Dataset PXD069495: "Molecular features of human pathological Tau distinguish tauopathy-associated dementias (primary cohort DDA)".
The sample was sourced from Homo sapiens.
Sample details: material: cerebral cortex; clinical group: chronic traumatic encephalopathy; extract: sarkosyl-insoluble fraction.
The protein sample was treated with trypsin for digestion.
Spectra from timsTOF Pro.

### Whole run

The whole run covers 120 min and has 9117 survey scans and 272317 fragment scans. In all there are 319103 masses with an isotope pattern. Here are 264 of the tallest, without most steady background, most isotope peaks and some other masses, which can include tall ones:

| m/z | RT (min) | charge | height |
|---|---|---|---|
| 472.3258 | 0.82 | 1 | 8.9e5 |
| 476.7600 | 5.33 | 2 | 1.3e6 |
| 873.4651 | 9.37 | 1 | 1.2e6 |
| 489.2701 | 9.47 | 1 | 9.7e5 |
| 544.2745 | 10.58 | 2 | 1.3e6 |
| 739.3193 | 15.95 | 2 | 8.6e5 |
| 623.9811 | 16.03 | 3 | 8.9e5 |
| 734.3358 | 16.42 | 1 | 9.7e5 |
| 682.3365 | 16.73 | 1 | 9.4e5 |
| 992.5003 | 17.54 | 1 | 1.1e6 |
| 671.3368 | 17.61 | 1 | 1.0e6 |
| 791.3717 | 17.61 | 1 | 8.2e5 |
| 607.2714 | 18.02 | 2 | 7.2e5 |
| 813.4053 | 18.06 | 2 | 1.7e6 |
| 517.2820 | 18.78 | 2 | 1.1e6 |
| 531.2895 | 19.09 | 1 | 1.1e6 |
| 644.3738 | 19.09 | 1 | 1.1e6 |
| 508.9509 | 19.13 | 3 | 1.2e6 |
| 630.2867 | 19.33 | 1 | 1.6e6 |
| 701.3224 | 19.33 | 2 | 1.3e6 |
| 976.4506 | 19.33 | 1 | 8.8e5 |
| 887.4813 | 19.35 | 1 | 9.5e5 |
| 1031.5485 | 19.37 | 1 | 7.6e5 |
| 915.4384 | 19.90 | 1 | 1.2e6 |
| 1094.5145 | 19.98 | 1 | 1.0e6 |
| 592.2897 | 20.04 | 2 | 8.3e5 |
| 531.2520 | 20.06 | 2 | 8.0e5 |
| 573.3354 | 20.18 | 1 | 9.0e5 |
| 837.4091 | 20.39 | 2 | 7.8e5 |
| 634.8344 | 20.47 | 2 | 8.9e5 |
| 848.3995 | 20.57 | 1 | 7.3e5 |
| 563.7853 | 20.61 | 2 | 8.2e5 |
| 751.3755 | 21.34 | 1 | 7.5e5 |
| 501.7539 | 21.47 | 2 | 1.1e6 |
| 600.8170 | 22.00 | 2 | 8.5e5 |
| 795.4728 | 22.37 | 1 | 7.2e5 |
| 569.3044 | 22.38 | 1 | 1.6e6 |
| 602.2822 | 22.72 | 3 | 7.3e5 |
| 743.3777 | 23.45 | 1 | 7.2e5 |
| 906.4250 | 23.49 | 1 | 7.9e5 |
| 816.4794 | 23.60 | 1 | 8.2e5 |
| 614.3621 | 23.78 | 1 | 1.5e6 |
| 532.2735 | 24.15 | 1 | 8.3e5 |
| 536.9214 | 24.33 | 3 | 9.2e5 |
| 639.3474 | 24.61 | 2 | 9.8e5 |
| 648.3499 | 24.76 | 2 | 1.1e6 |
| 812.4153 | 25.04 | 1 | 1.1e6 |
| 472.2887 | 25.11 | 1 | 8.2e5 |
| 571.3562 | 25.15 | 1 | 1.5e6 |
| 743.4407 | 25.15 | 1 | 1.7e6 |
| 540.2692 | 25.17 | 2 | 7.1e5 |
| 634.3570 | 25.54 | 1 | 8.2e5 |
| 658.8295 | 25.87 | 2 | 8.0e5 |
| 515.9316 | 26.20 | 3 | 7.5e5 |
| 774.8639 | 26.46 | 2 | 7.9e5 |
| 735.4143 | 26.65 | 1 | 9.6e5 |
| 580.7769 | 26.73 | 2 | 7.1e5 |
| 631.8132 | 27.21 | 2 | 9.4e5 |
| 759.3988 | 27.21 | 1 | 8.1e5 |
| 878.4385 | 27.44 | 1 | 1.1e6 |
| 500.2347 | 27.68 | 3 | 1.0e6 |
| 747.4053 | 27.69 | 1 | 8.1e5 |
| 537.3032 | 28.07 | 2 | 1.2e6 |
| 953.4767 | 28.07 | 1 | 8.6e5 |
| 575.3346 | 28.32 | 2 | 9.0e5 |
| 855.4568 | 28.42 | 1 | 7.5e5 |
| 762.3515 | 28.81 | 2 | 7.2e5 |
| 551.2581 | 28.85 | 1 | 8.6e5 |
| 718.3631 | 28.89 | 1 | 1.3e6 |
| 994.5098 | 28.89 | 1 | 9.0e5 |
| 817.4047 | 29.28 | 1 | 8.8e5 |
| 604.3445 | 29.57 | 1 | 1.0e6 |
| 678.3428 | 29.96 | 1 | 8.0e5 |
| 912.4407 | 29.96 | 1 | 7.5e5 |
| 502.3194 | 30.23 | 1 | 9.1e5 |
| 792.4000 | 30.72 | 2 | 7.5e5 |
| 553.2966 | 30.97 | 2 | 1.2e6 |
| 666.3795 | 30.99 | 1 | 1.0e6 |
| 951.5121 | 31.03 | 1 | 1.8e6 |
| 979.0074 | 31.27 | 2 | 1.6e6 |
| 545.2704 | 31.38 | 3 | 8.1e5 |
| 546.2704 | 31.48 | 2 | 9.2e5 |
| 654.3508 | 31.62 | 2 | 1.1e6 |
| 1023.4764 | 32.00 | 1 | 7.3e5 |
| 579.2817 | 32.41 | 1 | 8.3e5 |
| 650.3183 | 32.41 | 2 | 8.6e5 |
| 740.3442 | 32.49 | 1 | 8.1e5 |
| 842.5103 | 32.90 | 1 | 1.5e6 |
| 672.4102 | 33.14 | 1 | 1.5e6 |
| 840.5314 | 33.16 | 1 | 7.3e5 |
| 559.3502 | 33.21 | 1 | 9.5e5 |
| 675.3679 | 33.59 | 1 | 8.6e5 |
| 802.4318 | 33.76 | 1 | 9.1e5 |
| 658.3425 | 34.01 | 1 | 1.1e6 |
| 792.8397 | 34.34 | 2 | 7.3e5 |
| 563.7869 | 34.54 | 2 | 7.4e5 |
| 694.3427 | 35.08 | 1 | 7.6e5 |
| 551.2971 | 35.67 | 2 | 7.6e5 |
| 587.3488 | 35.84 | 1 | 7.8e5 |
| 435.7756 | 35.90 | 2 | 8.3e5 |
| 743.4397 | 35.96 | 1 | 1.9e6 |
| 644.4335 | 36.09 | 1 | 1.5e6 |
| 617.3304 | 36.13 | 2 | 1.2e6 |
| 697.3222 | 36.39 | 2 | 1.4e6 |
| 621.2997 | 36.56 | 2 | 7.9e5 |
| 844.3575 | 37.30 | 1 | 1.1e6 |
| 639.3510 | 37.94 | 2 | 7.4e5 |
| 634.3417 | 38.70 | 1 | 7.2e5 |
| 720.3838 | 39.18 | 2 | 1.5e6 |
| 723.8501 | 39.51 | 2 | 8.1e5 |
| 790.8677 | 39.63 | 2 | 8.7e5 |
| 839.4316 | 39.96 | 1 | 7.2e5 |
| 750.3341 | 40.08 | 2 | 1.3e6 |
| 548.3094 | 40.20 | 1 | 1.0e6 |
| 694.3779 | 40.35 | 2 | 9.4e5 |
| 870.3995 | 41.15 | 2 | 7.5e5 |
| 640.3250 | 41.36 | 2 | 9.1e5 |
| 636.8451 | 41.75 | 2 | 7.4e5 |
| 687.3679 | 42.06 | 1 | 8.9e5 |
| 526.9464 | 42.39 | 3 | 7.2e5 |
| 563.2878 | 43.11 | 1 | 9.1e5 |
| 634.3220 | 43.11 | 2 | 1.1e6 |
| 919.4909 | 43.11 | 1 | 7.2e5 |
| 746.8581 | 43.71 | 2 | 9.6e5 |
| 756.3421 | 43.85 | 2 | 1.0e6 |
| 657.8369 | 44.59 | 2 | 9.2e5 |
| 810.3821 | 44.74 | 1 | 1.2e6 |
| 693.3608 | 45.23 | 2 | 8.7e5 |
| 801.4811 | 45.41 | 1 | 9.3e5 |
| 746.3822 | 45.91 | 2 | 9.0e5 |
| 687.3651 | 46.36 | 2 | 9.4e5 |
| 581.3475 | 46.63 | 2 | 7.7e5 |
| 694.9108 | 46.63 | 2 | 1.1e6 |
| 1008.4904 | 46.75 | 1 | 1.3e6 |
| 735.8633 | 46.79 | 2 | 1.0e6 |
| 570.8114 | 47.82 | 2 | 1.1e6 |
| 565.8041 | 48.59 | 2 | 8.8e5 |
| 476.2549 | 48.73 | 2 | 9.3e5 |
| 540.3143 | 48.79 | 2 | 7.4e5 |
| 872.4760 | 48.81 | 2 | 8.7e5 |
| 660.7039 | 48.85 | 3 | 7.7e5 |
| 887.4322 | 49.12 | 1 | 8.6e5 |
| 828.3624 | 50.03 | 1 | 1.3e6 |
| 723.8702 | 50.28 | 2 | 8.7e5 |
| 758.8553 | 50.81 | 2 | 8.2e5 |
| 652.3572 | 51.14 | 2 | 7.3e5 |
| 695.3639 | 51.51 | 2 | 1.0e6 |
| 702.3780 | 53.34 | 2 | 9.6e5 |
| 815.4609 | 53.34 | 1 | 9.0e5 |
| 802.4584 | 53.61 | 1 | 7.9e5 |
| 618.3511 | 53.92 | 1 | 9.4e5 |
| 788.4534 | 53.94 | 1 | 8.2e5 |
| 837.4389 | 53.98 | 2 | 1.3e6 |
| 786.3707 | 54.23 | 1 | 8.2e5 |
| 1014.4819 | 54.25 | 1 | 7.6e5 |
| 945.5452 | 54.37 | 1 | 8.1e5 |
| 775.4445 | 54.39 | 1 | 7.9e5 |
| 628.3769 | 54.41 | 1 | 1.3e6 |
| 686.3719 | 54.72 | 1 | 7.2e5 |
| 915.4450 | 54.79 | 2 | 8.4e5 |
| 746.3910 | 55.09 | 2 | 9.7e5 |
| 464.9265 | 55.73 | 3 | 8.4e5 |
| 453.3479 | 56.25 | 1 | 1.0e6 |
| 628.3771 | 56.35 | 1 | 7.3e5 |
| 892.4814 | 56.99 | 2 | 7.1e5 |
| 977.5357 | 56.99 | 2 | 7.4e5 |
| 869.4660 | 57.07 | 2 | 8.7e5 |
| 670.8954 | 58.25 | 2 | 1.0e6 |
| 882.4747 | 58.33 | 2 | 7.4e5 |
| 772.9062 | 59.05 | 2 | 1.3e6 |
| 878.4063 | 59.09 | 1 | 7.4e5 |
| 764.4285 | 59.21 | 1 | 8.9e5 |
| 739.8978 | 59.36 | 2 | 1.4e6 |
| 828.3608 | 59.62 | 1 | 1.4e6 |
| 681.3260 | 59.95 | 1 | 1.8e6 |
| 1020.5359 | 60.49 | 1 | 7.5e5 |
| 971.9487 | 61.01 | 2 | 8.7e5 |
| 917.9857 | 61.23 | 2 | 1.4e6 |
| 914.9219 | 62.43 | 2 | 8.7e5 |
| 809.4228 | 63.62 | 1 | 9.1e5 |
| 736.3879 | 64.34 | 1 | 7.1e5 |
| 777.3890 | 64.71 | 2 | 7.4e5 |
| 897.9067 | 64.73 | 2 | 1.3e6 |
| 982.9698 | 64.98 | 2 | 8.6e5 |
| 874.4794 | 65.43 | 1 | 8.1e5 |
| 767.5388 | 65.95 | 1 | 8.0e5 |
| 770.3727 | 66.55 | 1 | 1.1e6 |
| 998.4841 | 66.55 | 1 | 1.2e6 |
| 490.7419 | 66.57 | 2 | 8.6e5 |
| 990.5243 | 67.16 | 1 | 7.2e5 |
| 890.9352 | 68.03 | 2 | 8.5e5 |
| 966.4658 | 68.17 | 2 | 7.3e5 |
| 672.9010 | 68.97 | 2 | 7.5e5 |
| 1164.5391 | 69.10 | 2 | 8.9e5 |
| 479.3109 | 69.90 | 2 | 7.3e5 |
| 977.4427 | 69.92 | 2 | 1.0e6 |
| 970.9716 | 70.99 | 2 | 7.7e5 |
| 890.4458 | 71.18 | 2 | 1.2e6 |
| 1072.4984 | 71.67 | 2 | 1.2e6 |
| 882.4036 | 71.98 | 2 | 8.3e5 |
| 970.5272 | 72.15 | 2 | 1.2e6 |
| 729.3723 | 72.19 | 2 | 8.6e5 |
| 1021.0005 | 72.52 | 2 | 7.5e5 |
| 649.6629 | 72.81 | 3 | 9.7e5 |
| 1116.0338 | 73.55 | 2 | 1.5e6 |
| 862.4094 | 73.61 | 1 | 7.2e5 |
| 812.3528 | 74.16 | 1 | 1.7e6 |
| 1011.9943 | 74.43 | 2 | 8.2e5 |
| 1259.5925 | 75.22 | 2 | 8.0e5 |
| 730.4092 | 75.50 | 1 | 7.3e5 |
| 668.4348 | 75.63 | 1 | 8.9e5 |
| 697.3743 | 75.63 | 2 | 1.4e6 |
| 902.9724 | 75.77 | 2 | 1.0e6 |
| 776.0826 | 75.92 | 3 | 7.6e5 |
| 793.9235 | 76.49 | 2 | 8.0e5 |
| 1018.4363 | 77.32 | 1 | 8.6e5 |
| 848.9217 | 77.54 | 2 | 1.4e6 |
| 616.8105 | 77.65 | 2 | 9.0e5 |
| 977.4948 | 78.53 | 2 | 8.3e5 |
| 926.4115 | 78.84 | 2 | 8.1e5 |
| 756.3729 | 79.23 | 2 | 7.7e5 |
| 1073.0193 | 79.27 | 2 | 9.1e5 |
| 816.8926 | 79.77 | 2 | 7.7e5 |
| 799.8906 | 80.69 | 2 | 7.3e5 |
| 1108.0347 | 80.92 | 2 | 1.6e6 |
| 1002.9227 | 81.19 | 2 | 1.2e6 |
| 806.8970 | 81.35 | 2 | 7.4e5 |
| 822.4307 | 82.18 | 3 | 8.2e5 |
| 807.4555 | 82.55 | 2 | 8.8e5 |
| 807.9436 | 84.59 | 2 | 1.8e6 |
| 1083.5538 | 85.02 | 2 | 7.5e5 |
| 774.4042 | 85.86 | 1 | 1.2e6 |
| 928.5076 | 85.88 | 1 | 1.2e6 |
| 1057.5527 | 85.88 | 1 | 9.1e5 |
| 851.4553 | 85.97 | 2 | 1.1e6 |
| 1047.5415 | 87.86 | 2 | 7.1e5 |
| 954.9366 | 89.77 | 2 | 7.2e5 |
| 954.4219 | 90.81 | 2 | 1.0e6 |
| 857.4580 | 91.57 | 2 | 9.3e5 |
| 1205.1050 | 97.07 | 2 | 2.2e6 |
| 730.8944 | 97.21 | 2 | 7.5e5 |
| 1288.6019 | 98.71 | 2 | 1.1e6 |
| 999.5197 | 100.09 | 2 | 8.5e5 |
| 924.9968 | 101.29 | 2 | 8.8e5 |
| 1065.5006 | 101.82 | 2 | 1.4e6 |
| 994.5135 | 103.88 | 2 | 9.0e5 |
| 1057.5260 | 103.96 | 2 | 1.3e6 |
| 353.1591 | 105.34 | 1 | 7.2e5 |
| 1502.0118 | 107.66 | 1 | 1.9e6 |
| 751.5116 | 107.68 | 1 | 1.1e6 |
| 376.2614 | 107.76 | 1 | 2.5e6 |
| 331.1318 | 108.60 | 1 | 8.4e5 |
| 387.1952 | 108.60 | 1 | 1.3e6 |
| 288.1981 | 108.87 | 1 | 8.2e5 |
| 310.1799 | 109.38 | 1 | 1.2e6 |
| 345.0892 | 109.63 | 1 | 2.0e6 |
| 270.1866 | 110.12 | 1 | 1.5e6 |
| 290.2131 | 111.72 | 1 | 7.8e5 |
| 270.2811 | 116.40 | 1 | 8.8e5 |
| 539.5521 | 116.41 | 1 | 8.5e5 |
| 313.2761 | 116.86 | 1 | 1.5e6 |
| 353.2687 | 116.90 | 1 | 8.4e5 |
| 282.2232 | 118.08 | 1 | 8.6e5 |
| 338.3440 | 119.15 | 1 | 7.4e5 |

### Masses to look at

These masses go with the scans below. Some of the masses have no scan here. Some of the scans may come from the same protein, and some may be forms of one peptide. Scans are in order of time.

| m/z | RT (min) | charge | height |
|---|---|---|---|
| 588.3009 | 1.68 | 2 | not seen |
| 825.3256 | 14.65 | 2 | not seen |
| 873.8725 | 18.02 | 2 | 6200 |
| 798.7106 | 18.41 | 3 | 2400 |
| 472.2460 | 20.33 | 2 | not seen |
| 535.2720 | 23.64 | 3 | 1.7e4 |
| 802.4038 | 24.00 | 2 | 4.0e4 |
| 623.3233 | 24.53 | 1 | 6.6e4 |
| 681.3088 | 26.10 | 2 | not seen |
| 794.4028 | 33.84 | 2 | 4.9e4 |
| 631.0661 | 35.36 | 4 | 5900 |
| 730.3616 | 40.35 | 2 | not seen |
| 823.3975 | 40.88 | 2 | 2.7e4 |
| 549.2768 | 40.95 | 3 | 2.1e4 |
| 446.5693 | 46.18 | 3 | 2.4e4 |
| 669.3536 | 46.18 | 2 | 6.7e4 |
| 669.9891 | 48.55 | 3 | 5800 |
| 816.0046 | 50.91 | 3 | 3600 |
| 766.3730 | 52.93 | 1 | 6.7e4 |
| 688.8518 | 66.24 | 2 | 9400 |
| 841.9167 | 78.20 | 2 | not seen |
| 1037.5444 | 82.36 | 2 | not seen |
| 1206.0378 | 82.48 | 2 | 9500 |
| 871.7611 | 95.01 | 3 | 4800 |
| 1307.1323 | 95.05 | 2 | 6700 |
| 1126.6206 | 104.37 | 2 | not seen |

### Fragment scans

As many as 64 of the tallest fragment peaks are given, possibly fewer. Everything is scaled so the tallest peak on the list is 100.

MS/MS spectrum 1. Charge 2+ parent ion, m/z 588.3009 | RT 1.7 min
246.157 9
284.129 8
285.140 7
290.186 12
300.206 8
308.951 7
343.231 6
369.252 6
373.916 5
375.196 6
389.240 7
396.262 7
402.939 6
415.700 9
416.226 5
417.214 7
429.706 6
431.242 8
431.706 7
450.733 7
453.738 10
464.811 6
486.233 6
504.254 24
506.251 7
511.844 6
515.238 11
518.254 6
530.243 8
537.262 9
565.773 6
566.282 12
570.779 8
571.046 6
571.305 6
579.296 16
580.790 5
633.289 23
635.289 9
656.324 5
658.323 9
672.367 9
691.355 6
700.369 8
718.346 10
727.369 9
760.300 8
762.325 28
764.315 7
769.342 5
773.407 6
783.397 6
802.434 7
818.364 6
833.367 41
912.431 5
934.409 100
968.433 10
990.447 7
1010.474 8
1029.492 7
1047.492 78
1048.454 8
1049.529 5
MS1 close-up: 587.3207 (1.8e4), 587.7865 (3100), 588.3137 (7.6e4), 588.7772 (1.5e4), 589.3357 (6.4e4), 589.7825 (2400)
Matches: {"KLTAEEEEAR": "confident, 99%"}
Peak assignments:
y2+: 246.16
b3+: 343.23
y3+: 375.20
b4-H2O+: 396.26
y4-H2O+: 486.23
y9-H2O++: 515.24
precursor-H2O++: 579.30
y5+: 633.29
b6+: 672.37
y6+: 762.33
b7-H2O+: 783.40
y7+: 833.37
b8-H2O+: 912.43
y8+: 934.41
y9-H2O+: 1029.49
y9+: 1047.49

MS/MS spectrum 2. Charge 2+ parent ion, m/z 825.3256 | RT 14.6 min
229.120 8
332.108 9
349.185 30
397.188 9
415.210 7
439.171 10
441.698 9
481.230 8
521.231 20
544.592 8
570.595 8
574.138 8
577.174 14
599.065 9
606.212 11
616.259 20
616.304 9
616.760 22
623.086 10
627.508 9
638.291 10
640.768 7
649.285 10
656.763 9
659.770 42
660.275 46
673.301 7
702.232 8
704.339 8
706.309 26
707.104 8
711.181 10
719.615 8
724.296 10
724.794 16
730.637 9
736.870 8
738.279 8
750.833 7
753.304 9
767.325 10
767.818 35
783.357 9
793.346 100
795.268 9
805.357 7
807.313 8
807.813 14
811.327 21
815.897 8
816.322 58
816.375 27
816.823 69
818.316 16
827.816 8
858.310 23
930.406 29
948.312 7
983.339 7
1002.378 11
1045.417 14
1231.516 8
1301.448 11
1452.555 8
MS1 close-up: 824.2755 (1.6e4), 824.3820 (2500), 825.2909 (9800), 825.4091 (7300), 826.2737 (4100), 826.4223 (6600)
Matches: {"DSESWDHSGGAGDSSR": "confident, 99%"}
Peak assignments:
b3+: 332.11
y3+: 349.19
internal-WDH: 439.17
y5+: 521.23
y12++: 616.26
y12++ iso1: 616.76
y7+: 649.29
y13++: 659.77
y13++ iso1: 660.28
b6-H2O+: 702.23
y8+: 706.31
y14++: 724.30
y14++ iso1: 724.79
b15++: 738.28
y15++: 767.82
y9+: 793.35
precursor-H2O++: 816.32
precursor-NH3++: 816.82
y10+: 930.41
b9-H2O+: 983.34
y11+: 1045.42
y12+: 1231.52
b13+: 1301.45

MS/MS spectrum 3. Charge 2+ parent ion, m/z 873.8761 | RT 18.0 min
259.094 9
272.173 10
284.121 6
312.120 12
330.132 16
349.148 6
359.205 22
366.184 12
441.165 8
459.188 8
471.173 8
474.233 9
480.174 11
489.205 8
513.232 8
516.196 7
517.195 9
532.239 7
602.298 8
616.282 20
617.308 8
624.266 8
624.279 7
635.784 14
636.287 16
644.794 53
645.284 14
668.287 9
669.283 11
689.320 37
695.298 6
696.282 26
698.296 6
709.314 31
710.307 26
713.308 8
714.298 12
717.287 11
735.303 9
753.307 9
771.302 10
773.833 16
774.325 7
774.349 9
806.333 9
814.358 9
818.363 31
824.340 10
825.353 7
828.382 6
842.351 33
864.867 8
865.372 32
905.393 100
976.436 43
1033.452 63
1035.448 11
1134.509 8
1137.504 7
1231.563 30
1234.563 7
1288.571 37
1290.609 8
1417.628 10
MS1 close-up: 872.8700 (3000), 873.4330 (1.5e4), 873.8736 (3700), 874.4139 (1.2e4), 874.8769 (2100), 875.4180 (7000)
Matches: {"EAEEGPTGASESQDSPR": "confident, 99%"}
Peak assignments:
internal-EE: 259.09
y2+: 272.17
b3-H2O+: 312.12
b3+: 330.13
y3+: 359.21
b4-H2O+: 441.17
y4+: 474.23
b5+: 516.20
y5+: 602.30
y12++: 616.28
y13-H2O++: 635.78
y13-NH3++: 636.29
y13++: 644.79
y6+: 689.32
b7-H2O+: 696.28
y14++: 709.31
b7+: 714.30
b8-H2O+: 753.31
b8+: 771.30
y15++: 773.83
a9+: 814.36
y7+: 818.36
b9-H2O+: 824.34
b9+: 842.35
precursor-H2O++: 864.87
precursor-NH3++: 865.37
y8+: 905.39
y9+: 976.44
y10+: 1033.45
y11+: 1134.51
y12+: 1231.56
y13+: 1288.57
y14+: 1417.63

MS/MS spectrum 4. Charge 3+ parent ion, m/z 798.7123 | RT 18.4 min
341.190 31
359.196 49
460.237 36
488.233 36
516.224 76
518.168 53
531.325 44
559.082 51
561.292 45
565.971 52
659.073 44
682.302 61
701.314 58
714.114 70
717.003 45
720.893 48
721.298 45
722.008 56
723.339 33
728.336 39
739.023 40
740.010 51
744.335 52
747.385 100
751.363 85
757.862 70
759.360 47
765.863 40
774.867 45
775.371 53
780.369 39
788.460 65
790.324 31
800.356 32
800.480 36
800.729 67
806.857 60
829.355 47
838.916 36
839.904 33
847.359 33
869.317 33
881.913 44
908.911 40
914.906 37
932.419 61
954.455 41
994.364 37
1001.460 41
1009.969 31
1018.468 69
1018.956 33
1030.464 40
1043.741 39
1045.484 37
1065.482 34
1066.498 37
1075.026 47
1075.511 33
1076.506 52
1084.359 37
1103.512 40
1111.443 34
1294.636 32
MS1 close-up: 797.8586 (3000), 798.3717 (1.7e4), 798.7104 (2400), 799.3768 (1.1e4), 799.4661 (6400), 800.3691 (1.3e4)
Matches: {"GSTIETEQKEDKGEDSEPVTSK": "probable, 90%"}
Peak assignments:
b4+: 359.20
a5+: 460.24
b5+: 488.23
y10-NH3++: 516.22
y19+++: 717.00
y7+: 747.39
b14-H2O++: 757.86
y14-H2O++: 765.86
y14++: 774.87
y14++ iso1: 775.37
b8-NH3+: 829.36
y15++: 838.92
b17++: 932.42
y18-NH3++: 1009.97
y18++: 1018.47
b19++: 1030.46
y19-NH3++: 1066.50
y19++: 1075.03
b10+: 1103.51

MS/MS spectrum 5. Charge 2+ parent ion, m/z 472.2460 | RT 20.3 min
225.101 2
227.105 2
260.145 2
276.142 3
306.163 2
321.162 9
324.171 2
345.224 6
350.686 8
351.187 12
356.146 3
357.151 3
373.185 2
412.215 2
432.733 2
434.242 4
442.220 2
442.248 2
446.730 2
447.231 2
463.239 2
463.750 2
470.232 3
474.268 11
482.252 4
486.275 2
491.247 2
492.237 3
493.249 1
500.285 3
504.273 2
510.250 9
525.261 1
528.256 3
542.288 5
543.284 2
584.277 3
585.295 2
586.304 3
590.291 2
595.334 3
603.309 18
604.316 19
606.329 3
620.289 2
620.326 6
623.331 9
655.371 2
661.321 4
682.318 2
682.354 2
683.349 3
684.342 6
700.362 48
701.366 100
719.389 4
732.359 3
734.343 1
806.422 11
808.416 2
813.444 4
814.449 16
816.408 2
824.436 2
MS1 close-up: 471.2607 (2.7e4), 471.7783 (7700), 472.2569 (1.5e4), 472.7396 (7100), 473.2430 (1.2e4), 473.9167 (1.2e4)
Matches: {"HSVWLC[+71.0371]K": "possible, 60%"}
Peak assignments:
b2+: 225.10
y2+: 321.16
b3+: 324.17
y3+: 434.24
precursor-H2O++: 463.24
a4+: 482.25
b4-H2O+: 492.24
b4+: 510.25
a5+: 595.33
y4+: 620.33
b5+: 623.33
y5+: 719.39
y6+: 806.42

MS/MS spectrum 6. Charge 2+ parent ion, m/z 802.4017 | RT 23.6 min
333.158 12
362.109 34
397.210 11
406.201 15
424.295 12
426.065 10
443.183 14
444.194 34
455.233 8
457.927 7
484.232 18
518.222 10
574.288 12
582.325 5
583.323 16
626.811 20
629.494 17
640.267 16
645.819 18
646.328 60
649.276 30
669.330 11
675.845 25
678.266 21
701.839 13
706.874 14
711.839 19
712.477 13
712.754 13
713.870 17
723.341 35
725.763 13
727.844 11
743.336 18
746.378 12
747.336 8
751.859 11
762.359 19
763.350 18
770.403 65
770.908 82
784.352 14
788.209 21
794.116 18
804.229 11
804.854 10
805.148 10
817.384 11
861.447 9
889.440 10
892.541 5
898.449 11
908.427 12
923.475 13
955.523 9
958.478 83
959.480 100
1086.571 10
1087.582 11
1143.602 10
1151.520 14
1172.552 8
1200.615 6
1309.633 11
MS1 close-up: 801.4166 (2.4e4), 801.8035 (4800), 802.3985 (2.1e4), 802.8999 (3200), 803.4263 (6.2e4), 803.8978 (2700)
Matches: {"IAEM[+15.9949]GKPVLGENC[+71.0371]R": "probable, 90%"}
Peak assignments:
internal-M[+15.9949]GK: 333.16
b4-CH4SO+: 397.21
b5+: 518.22
b6-CH4SO+: 582.33
y11++: 645.82
b6+: 646.33
y5+: 649.28
y12-NH3++: 701.84
y6+: 762.36
precursor-CH4SO++: 770.40
precursor-CH4SO++ iso1: 770.91
b9+: 955.52
y8+: 958.48
y8+ iso1: 959.48
y9+: 1086.57
y9+ iso1: 1087.58
y10+: 1143.60

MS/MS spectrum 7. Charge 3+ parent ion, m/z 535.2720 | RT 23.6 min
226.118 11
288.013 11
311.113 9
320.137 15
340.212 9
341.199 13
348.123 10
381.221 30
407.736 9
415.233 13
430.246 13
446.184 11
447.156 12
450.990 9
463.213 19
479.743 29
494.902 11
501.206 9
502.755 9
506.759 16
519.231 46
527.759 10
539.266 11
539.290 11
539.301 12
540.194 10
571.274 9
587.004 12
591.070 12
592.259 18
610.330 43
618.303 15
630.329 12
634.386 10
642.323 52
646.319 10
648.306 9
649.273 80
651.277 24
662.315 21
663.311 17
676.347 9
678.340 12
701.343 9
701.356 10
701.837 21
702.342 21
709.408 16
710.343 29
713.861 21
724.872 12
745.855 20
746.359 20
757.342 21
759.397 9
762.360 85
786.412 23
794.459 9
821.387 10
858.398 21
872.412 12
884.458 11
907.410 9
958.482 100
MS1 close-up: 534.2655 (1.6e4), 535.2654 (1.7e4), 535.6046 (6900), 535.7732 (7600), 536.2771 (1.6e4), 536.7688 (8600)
Same neutral mass as scan 6, in a different charge state and at about the same time. Recurring here: that scan's b6+, y5+, y6+ and y8+.
Matches: {"IAEM[+15.9949]GKPVLGENC[+71.0371]R": "confident, 99%"}
Peak assignments:
internal-AEM[+15.9949]: 348.12
y3-NH3+: 446.18
y3+: 463.21
y8++: 479.74
y4+: 592.26
b6+: 646.32
y5+: 649.27
y12-CH4SO++: 678.34
y12-H2O++: 701.34
y12-NH3++: 701.84
y12-NH3++ iso1: 702.34
y12++: 710.34
y13-CH4SO++: 713.86
y13++: 745.86
y13++ iso1: 746.36
y6+: 762.36
y8+: 958.48

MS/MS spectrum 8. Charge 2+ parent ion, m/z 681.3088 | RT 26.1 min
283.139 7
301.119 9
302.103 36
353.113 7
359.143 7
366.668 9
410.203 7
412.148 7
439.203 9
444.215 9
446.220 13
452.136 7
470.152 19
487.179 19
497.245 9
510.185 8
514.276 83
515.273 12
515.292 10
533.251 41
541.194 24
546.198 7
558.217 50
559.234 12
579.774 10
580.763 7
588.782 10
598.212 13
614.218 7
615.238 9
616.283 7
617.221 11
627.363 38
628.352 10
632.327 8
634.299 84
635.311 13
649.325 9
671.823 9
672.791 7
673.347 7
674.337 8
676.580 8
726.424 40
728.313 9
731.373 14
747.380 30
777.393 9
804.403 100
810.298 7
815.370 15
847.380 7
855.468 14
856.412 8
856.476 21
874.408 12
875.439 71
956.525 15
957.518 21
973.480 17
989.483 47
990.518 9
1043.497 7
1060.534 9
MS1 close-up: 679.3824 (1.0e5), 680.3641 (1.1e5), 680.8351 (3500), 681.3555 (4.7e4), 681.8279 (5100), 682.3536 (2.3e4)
Matches: {"DADANAGLTSC[+71.0371]PR": "confident, 99%"}
Peak assignments:
b3+: 302.10
y3+: 446.22
b5-NH3+: 470.15
b5+: 487.18
y4+: 533.25
b6-NH3+: 541.19
b6+: 558.22
y11-NH3++: 579.77
b7-NH3+: 598.21
b7+: 615.24
y5-H2O+: 616.28
y5+: 634.30
precursor-NH3++: 672.79
b8+: 728.31
y6+: 747.38
y7+: 804.40
y8+: 875.44
y9+: 989.48
y10-NH3+: 1043.50
y10+: 1060.53

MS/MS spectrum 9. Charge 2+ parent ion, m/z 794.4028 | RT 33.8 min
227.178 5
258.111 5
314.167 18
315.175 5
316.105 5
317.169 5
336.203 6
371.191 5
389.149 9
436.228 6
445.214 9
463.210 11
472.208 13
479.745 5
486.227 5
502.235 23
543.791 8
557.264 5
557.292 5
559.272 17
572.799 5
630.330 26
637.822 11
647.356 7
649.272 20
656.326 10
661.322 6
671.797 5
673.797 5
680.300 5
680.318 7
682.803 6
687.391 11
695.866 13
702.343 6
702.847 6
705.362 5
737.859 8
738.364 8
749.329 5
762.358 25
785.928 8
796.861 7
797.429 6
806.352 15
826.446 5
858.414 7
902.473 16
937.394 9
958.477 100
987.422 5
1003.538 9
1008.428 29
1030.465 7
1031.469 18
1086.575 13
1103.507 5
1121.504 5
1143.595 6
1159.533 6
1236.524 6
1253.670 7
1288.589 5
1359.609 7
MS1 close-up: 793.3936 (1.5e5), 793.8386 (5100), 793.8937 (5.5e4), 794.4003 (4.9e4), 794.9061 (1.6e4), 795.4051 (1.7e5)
Relative to scan 6, this peptide measures about 16.00 Da lighter. Recurring here: that scan's y5+, y6+, y8+, y9+ and y10+. Shifted by that mass, divided by the ion's charge: that scan's b5+ to 502.24, b6+ to 630.33, y11++ to 637.82.
Matches: {"IAEMGKPVLGENC[+71.0371]R": "confident, 99%"}
Peak assignments:
b3+: 314.17
internal-AEMG: 389.15
b4+: 445.21
y3+: 463.21
y8++: 479.75
b5+: 502.24
y9++: 543.79
b6+: 630.33
y11++: 637.82
y5+: 649.27
y12++: 702.34
y12++ iso1: 702.85
y13++: 737.86
y13++ iso1: 738.36
y6+: 762.36
b8+: 826.45
y8+: 958.48
y9+: 1086.58
y10+: 1143.60

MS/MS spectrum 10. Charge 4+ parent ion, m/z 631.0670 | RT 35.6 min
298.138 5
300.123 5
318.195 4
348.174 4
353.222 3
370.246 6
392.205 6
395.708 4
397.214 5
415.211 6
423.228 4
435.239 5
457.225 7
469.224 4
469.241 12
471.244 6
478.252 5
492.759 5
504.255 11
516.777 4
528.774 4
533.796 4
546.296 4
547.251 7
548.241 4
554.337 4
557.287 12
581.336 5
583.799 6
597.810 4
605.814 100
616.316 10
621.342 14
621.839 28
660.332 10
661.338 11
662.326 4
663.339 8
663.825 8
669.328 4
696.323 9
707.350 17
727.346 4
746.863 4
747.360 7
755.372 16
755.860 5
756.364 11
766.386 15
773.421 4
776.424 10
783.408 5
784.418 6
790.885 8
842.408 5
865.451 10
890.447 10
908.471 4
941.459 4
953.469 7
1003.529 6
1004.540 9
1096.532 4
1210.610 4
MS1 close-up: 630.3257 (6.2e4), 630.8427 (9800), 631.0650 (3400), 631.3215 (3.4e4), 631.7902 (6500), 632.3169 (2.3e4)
Matches: {"FPDQKPEVAPSDPGTTAPPREER": "probable, 90%"}
Peak assignments:
b6-H2O++: 348.17
y6++: 392.21
y8-H2O++: 469.24
b8++: 471.24
y8++: 478.25
y9++: 528.77
y10++: 557.29
y11++: 605.81
b5+: 616.32
y5-NH3+: 669.33
b6-NH3+: 696.32
y14-NH3++: 746.86
y14++: 755.37
y6-NH3+: 766.39
y6+: 783.41
y15++: 790.89
b7+: 842.41
b8+: 941.46
y18++: 953.47
y10-NH3+: 1096.53
y11+: 1210.61

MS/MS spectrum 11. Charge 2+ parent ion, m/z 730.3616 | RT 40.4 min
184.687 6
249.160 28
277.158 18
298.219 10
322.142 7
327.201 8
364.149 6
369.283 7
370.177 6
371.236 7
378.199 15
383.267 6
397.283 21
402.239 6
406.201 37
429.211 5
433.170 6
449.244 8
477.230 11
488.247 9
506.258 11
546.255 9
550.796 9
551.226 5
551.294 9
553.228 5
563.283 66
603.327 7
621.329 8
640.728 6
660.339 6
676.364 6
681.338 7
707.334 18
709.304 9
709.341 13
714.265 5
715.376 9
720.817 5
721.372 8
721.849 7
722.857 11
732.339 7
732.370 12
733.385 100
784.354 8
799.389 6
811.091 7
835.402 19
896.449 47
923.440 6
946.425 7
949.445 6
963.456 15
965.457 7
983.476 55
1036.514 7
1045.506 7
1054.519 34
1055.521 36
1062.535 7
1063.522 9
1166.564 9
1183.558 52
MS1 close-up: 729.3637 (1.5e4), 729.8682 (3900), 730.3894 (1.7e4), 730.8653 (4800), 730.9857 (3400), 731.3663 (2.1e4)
Matches: {"YLEASYGLGQGSSK": "confident, 99%"}
Peak assignments:
a2+: 249.16
b2+: 277.16
internal-ASY: 322.14
y4+: 378.20
b3+: 406.20
a4+: 449.24
b4+: 477.23
y5-H2O+: 488.25
y5+: 506.26
b5-H2O+: 546.26
y6+: 563.28
y7+: 676.36
y8-H2O+: 715.38
precursor-NH3++: 721.85
y8+: 733.39
b7+: 784.35
y9+: 896.45
y10+: 983.48
y11-H2O+: 1036.51
y11+: 1054.52
y11+ iso1: 1055.52
y12+: 1183.56

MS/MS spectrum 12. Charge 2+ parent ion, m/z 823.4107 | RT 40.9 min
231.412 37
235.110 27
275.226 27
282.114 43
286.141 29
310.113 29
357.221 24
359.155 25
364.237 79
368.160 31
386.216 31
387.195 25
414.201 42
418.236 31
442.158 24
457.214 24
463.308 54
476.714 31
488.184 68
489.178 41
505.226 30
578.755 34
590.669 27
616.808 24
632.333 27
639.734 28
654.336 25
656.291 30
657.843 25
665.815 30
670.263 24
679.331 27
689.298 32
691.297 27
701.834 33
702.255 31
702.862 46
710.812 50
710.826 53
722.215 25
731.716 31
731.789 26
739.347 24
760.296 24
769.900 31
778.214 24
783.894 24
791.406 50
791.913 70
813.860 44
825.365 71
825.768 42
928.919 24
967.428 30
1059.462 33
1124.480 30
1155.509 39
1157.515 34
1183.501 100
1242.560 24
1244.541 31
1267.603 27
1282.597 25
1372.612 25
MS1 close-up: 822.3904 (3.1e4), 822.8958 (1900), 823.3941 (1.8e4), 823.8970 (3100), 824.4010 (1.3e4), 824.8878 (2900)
Matches: {"LLHVSEC[+71.0371]M[+15.9949]GTVDVR": "probable, 90%"}
Peak assignments:
b3+: 364.24
b4+: 463.31
precursor-CH4SO++: 791.41
precursor-CH4SO++ iso1: 791.91
y8+: 967.43
y10+: 1183.50
y11+: 1282.60
b12+: 1372.61

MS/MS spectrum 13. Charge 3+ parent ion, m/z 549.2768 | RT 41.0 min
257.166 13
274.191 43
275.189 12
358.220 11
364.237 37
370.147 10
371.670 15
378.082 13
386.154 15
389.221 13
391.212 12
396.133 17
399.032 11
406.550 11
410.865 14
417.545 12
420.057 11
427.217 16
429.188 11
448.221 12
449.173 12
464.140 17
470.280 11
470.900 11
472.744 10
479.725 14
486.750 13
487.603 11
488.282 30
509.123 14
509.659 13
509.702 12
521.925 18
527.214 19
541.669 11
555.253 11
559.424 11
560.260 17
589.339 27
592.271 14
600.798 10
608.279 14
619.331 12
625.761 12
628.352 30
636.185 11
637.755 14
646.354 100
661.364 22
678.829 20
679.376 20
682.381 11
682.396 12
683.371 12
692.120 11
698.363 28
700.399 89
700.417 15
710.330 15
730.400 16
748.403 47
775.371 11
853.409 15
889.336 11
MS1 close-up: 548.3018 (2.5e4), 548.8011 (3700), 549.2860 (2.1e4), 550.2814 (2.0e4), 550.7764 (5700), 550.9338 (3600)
Matches: {"LLHVSEC[+71.0371]M[+15.9949]GTVDVR": "confident, 99%"}
Peak assignments:
y2-NH3+: 257.17
y2+: 274.19
b3+: 364.24
y3+: 389.22
b7++: 427.22
y4-H2O+: 470.28
y4+: 488.28
y10-CH4SO++: 560.26
y5+: 589.34
y10++: 592.27
y6-H2O+: 628.35
y6+: 646.35
b6-H2O+: 661.36
b6+: 679.38
y12++: 710.33
y7-H2O+: 775.37
b7+: 853.41

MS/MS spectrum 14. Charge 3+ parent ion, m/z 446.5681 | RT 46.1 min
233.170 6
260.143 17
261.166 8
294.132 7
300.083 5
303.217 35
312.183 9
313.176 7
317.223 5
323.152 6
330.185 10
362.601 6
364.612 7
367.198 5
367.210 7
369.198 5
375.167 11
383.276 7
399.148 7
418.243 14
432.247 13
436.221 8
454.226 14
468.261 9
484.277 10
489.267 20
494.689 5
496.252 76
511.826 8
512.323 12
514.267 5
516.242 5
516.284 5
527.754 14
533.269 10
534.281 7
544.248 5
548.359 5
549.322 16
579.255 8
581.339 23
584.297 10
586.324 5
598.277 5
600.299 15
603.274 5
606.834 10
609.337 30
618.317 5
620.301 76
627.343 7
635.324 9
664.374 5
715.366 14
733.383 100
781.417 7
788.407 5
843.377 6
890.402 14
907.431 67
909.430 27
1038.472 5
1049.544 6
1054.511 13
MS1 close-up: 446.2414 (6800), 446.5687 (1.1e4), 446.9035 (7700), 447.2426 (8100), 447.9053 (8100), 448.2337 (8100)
Matches: {"AVLFC[+71.0371]LSDDKR": "confident, 99%"}
Peak assignments:
y2+: 303.22
y6++: 367.20
y3+: 418.24
y7++: 454.23
y4-NH3+: 516.24
y8++: 527.75
y4+: 533.27
y9++: 584.30
y5-NH3+: 603.27
y5+: 620.30
y6-H2O+: 715.37
y6+: 733.38
y7-NH3+: 890.40
y7+: 907.43
y8+: 1054.51

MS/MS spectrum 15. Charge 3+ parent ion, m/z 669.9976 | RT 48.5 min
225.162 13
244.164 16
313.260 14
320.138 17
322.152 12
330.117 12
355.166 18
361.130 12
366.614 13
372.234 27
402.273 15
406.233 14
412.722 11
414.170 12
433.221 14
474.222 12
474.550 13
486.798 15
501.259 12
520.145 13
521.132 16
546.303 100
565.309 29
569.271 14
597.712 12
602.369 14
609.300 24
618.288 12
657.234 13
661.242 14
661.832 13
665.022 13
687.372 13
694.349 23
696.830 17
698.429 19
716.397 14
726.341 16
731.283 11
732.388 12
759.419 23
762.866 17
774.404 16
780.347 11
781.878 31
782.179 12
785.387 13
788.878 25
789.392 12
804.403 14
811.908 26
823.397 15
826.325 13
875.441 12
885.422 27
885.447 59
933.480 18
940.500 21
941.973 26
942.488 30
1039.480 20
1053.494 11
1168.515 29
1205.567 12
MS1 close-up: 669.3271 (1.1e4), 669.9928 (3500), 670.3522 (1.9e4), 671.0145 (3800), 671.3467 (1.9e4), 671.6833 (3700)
Matches: {"[-17.0265]-QAHILLDC[+71.0371]GEDNVC[+71.0371]KPK": "probable, 90%"}
Peak assignments:
y2+: 244.16
b3+: 320.14
b4+: 433.22
b5+: 546.30
y15+++: 609.30
y6+: 759.42
b7+: 774.40

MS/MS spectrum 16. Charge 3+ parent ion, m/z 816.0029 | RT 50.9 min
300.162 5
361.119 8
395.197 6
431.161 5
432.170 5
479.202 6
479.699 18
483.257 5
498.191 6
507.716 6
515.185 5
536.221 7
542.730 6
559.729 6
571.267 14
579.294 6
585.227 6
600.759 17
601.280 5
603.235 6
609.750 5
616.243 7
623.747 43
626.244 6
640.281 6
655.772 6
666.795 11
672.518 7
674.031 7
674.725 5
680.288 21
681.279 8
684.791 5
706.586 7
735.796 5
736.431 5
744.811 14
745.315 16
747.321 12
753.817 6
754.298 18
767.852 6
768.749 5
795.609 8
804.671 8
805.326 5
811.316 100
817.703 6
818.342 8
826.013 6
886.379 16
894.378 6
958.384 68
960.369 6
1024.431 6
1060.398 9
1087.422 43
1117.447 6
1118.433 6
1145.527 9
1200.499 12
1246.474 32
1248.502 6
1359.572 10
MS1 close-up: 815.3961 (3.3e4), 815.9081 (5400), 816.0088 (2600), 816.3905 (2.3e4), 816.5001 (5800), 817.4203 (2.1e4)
Matches: {"GGGVHYEDAC[+71.0371]GELEFGDDETM[+15.9949]K": "probable, 90%"}
Peak assignments:
internal-DAC[+71.0371]: 361.12
y3+: 395.20
y8++: 479.70
b6+: 571.27
y10++: 600.76
b12++: 623.75
b13++: 680.29
y12-H2O++: 684.79
b14-H2O++: 735.80
b14++: 744.81
b14++ iso1: 745.32
y7-CH4SO+: 747.32
y6+: 754.30
y7+: 811.32
b15++: 818.34
b9+: 886.38
y8+: 958.38
b10+: 1060.40
y9+: 1087.42
b11+: 1117.45
y10+: 1200.50
b12+: 1246.47
b13+: 1359.57

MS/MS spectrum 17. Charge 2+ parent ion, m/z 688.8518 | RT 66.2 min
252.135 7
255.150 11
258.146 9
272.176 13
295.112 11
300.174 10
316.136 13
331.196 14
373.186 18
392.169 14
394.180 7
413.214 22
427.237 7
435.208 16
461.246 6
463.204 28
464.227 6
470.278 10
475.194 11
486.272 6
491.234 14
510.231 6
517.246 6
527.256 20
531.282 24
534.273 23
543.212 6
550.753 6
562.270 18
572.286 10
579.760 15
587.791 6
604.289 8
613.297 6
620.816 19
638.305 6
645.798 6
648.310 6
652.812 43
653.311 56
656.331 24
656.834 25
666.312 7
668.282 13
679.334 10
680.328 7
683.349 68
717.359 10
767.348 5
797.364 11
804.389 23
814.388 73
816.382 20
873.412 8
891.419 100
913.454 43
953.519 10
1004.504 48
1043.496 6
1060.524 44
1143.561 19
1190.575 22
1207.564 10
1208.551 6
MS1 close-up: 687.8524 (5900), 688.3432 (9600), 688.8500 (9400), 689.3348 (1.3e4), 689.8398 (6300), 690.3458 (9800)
Matches: {"SVWLSSWAESPK": "confident, 99%"}
Peak assignments:
y3+: 331.20
b3+: 373.19
y7-NH3++: 394.18
b4+: 486.27
y5+: 531.28
precursor-NH3++: 680.33
y6+: 717.36
y7+: 804.39
y8-H2O+: 873.41
y8+: 891.42
y9+: 1004.50
y10+: 1190.58

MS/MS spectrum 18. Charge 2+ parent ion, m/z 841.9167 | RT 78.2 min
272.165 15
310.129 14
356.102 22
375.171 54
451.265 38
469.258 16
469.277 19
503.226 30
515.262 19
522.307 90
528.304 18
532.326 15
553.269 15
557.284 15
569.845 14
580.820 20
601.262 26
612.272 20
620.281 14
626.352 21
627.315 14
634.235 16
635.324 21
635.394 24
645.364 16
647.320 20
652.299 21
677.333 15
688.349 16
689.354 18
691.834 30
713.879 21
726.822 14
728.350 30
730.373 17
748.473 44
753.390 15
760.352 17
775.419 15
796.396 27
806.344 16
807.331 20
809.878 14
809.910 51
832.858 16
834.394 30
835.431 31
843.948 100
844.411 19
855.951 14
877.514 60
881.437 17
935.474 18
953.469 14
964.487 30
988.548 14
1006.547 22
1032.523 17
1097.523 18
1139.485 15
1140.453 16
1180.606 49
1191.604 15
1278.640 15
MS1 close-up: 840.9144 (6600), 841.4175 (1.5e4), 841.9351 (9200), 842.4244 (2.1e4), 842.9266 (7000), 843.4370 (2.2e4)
Matches: {"GGLM[+15.9949]QC[+71.0371]EELIAYLR": "confident, 99%"}
Peak assignments:
b4+: 375.17
y3+: 451.27
b5+: 503.23
y4+: 522.31
y5+: 635.39
y11++: 728.35
y6+: 748.47
y7+: 877.51
y8-H2O+: 988.55
y8+: 1006.55
b10-CH4SO+: 1097.52
y9+: 1180.61

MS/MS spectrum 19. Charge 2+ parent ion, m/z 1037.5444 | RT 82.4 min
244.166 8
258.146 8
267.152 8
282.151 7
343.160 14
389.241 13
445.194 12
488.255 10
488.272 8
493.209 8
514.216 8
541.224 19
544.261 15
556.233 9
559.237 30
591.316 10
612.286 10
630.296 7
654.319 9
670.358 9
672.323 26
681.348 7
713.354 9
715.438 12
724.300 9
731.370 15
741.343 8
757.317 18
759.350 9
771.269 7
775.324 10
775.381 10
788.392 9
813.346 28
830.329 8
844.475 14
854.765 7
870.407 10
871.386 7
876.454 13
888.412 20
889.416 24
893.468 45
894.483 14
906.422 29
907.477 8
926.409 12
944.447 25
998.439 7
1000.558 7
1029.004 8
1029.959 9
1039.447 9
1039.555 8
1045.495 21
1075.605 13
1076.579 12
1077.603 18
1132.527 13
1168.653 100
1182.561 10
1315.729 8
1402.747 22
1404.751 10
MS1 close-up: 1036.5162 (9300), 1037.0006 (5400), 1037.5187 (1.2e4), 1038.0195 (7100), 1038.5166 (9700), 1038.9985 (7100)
Matches: {"VQDSEISFPAGVEVQVLEK": "confident, 99%"}
Peak assignments:
y2-H2O+: 258.15
b3+: 343.16
y3+: 389.24
internal-DSEI: 445.19
b5-H2O+: 541.22
b5+: 559.24
b6-H2O+: 654.32
b6+: 672.32
y6+: 715.44
b7-H2O+: 741.34
b7+: 759.35
y7+: 844.48
b8-H2O+: 888.41
b8+: 906.42
y9+: 1000.56
y11+: 1168.65
y12+: 1315.73
y13+: 1402.75

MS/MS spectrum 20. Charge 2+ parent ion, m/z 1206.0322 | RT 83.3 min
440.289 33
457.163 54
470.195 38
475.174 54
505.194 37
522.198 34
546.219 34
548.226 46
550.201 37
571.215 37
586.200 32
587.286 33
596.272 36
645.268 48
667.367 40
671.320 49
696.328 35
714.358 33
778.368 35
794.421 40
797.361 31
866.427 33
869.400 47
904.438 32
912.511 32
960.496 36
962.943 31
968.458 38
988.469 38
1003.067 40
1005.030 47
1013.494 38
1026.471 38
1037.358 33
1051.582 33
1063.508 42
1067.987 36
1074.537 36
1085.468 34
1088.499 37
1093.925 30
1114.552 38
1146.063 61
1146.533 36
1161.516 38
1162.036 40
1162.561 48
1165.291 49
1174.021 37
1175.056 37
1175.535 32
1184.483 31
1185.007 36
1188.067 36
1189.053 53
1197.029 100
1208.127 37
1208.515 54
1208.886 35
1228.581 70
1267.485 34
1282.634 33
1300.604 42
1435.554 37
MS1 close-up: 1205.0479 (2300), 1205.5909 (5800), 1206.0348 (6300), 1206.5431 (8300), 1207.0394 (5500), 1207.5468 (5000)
Matches: unidentified

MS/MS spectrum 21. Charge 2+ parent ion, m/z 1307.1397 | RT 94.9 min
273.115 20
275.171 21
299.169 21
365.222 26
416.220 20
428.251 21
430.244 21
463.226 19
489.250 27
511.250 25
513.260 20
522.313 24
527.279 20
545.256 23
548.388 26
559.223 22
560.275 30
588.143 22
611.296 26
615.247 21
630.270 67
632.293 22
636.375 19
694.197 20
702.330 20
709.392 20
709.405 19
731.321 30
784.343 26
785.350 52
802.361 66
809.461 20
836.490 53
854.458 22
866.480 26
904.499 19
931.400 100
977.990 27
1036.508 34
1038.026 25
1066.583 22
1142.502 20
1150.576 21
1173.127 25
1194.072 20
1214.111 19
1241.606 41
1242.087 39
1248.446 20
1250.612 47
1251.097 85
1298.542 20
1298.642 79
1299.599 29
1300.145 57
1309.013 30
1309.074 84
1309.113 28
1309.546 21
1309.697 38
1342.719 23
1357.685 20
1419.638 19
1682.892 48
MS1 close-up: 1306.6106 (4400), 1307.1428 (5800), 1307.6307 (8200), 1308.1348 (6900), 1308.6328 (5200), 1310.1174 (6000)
Matches: {"DVTGADATAEPMILEQYVVVSNYK": "probable, 90%"}
Peak assignments:
y4+: 511.25
b7+: 630.27
y6+: 709.39
b8+: 731.32
b9-H2O+: 784.34
b9+: 802.36
b10+: 931.40
precursor-NH3++: 1298.64
y14+: 1682.89

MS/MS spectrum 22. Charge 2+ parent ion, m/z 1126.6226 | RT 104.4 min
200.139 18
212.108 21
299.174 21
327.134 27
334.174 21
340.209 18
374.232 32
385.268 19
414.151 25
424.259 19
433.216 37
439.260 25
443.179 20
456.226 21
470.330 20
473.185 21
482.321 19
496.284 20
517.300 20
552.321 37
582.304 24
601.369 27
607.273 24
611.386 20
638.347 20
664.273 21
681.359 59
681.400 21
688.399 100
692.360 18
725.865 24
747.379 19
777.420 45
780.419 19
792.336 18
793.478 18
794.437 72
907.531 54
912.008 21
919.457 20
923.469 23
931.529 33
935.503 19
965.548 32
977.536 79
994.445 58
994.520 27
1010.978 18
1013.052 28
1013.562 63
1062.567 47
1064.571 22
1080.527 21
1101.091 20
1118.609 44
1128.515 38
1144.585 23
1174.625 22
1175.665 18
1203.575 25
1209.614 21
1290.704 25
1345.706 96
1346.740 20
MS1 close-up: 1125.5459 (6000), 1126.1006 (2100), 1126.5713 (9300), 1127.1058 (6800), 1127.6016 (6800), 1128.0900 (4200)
Matches: {"NLAGPVEIIGNIMEISNLLNK": "probable, 90%"}
Peak assignments:
a2+: 200.14
b3+: 299.17
b6+: 552.32
y5+: 601.37
b7+: 681.36
y6+: 688.40
b8-NH3+: 777.42
b8+: 794.44
b9+: 907.53
y18++: 977.54
y19++: 1013.05
y19++ iso1: 1013.56
b12-NH3+: 1174.63
y12+: 1345.71

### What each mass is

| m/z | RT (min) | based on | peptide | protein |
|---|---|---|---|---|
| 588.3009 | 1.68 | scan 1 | KLTAEEEEAR | SLC8A2 |
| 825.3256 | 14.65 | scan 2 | DSESWDHSGGAGDSSR | RPH3A |
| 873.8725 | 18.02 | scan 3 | EAEEGPTGASESQDSPR | SH3PXD2A |
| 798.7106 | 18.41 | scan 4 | GSTIETEQKEDKGEDSEPVTSK | ENAH |
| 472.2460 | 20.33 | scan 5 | HSVWLC[+71.0371]K (uncertain) | RPH3A, if the peptide is right |
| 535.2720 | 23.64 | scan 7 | IAEM[+15.9949]GKPVLGENC[+71.0371]R | SLC8A2 |
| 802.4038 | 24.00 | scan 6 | IAEM[+15.9949]GKPVLGENC[+71.0371]R | SLC8A2 |
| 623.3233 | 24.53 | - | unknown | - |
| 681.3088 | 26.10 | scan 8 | DADANAGLTSC[+71.0371]PR | SH3PXD2A |
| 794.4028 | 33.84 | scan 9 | IAEMGKPVLGENC[+71.0371]R | SLC8A2 |
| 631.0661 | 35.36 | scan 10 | FPDQKPEVAPSDPGTTAPPREER | RPH3A |
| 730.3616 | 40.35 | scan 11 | YLEASYGLGQGSSK | SH2D3C |
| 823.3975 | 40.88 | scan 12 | LLHVSEC[+71.0371]M[+15.9949]GTVDVR | SLC8A2 |
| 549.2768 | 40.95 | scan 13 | LLHVSEC[+71.0371]M[+15.9949]GTVDVR | SLC8A2 |
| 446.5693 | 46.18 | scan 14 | AVLFC[+71.0371]LSDDKR | CFL2 |
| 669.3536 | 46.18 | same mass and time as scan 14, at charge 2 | AVLFC[+71.0371]LSDDKR | CFL2 |
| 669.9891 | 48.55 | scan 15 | [-17.0265]-QAHILLDC[+71.0371]GEDNVC[+71.0371]KPK | ITGAV |
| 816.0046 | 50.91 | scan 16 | GGGVHYEDAC[+71.0371]GELEFGDDETM[+15.9949]K | SLC8A2 |
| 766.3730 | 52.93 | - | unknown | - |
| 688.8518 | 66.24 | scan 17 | SVWLSSWAESPK | SH3PXD2A |
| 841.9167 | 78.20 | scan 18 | GGLM[+15.9949]QC[+71.0371]EELIAYLR | ITGAV |
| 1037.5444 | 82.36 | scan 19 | VQDSEISFPAGVEVQVLEK | SH3PXD2A |
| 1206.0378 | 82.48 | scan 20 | unknown | - |
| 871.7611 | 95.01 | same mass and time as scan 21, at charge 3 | DVTGADATAEPMILEQYVVVSNYK | SH3PXD2A |
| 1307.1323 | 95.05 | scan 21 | DVTGADATAEPMILEQYVVVSNYK | SH3PXD2A |
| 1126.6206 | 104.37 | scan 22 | NLAGPVEIIGNIMEISNLLNK | SH3PXD2A |

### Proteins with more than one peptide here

- Scans 1, 6, 7, 9, 12, 13 and 16: 4 peptides of Sodium/calcium exchanger 2 (SLC8A2, Q9UPR5). These scans cover residues 531-544, 568-589, 634-643 and 645-658 of its 921 residues.
- Scans 2 and 10: 2 peptides of Rabphilin-3A (RPH3A, Q9Y2J0). These scans cover residues 247-262 and 310-332 of its 694 residues. Scan 5 may belong here too.
- Scans 3, 8, 17, 19, 21 and 22: 6 peptides of SH3 and PX domain-containing protein 2A (SH3PXD2A, Q5TCZ1). These scans cover residues 142-153, 155-178, 333-353, 533-549, 739-751 and 854-872 of its 1133 residues.
- Scans 15 and 18: 2 peptides of Integrin alpha-V (ITGAV, P06756). These scans cover residues 560-573 and 619-635 of its 1048 residues.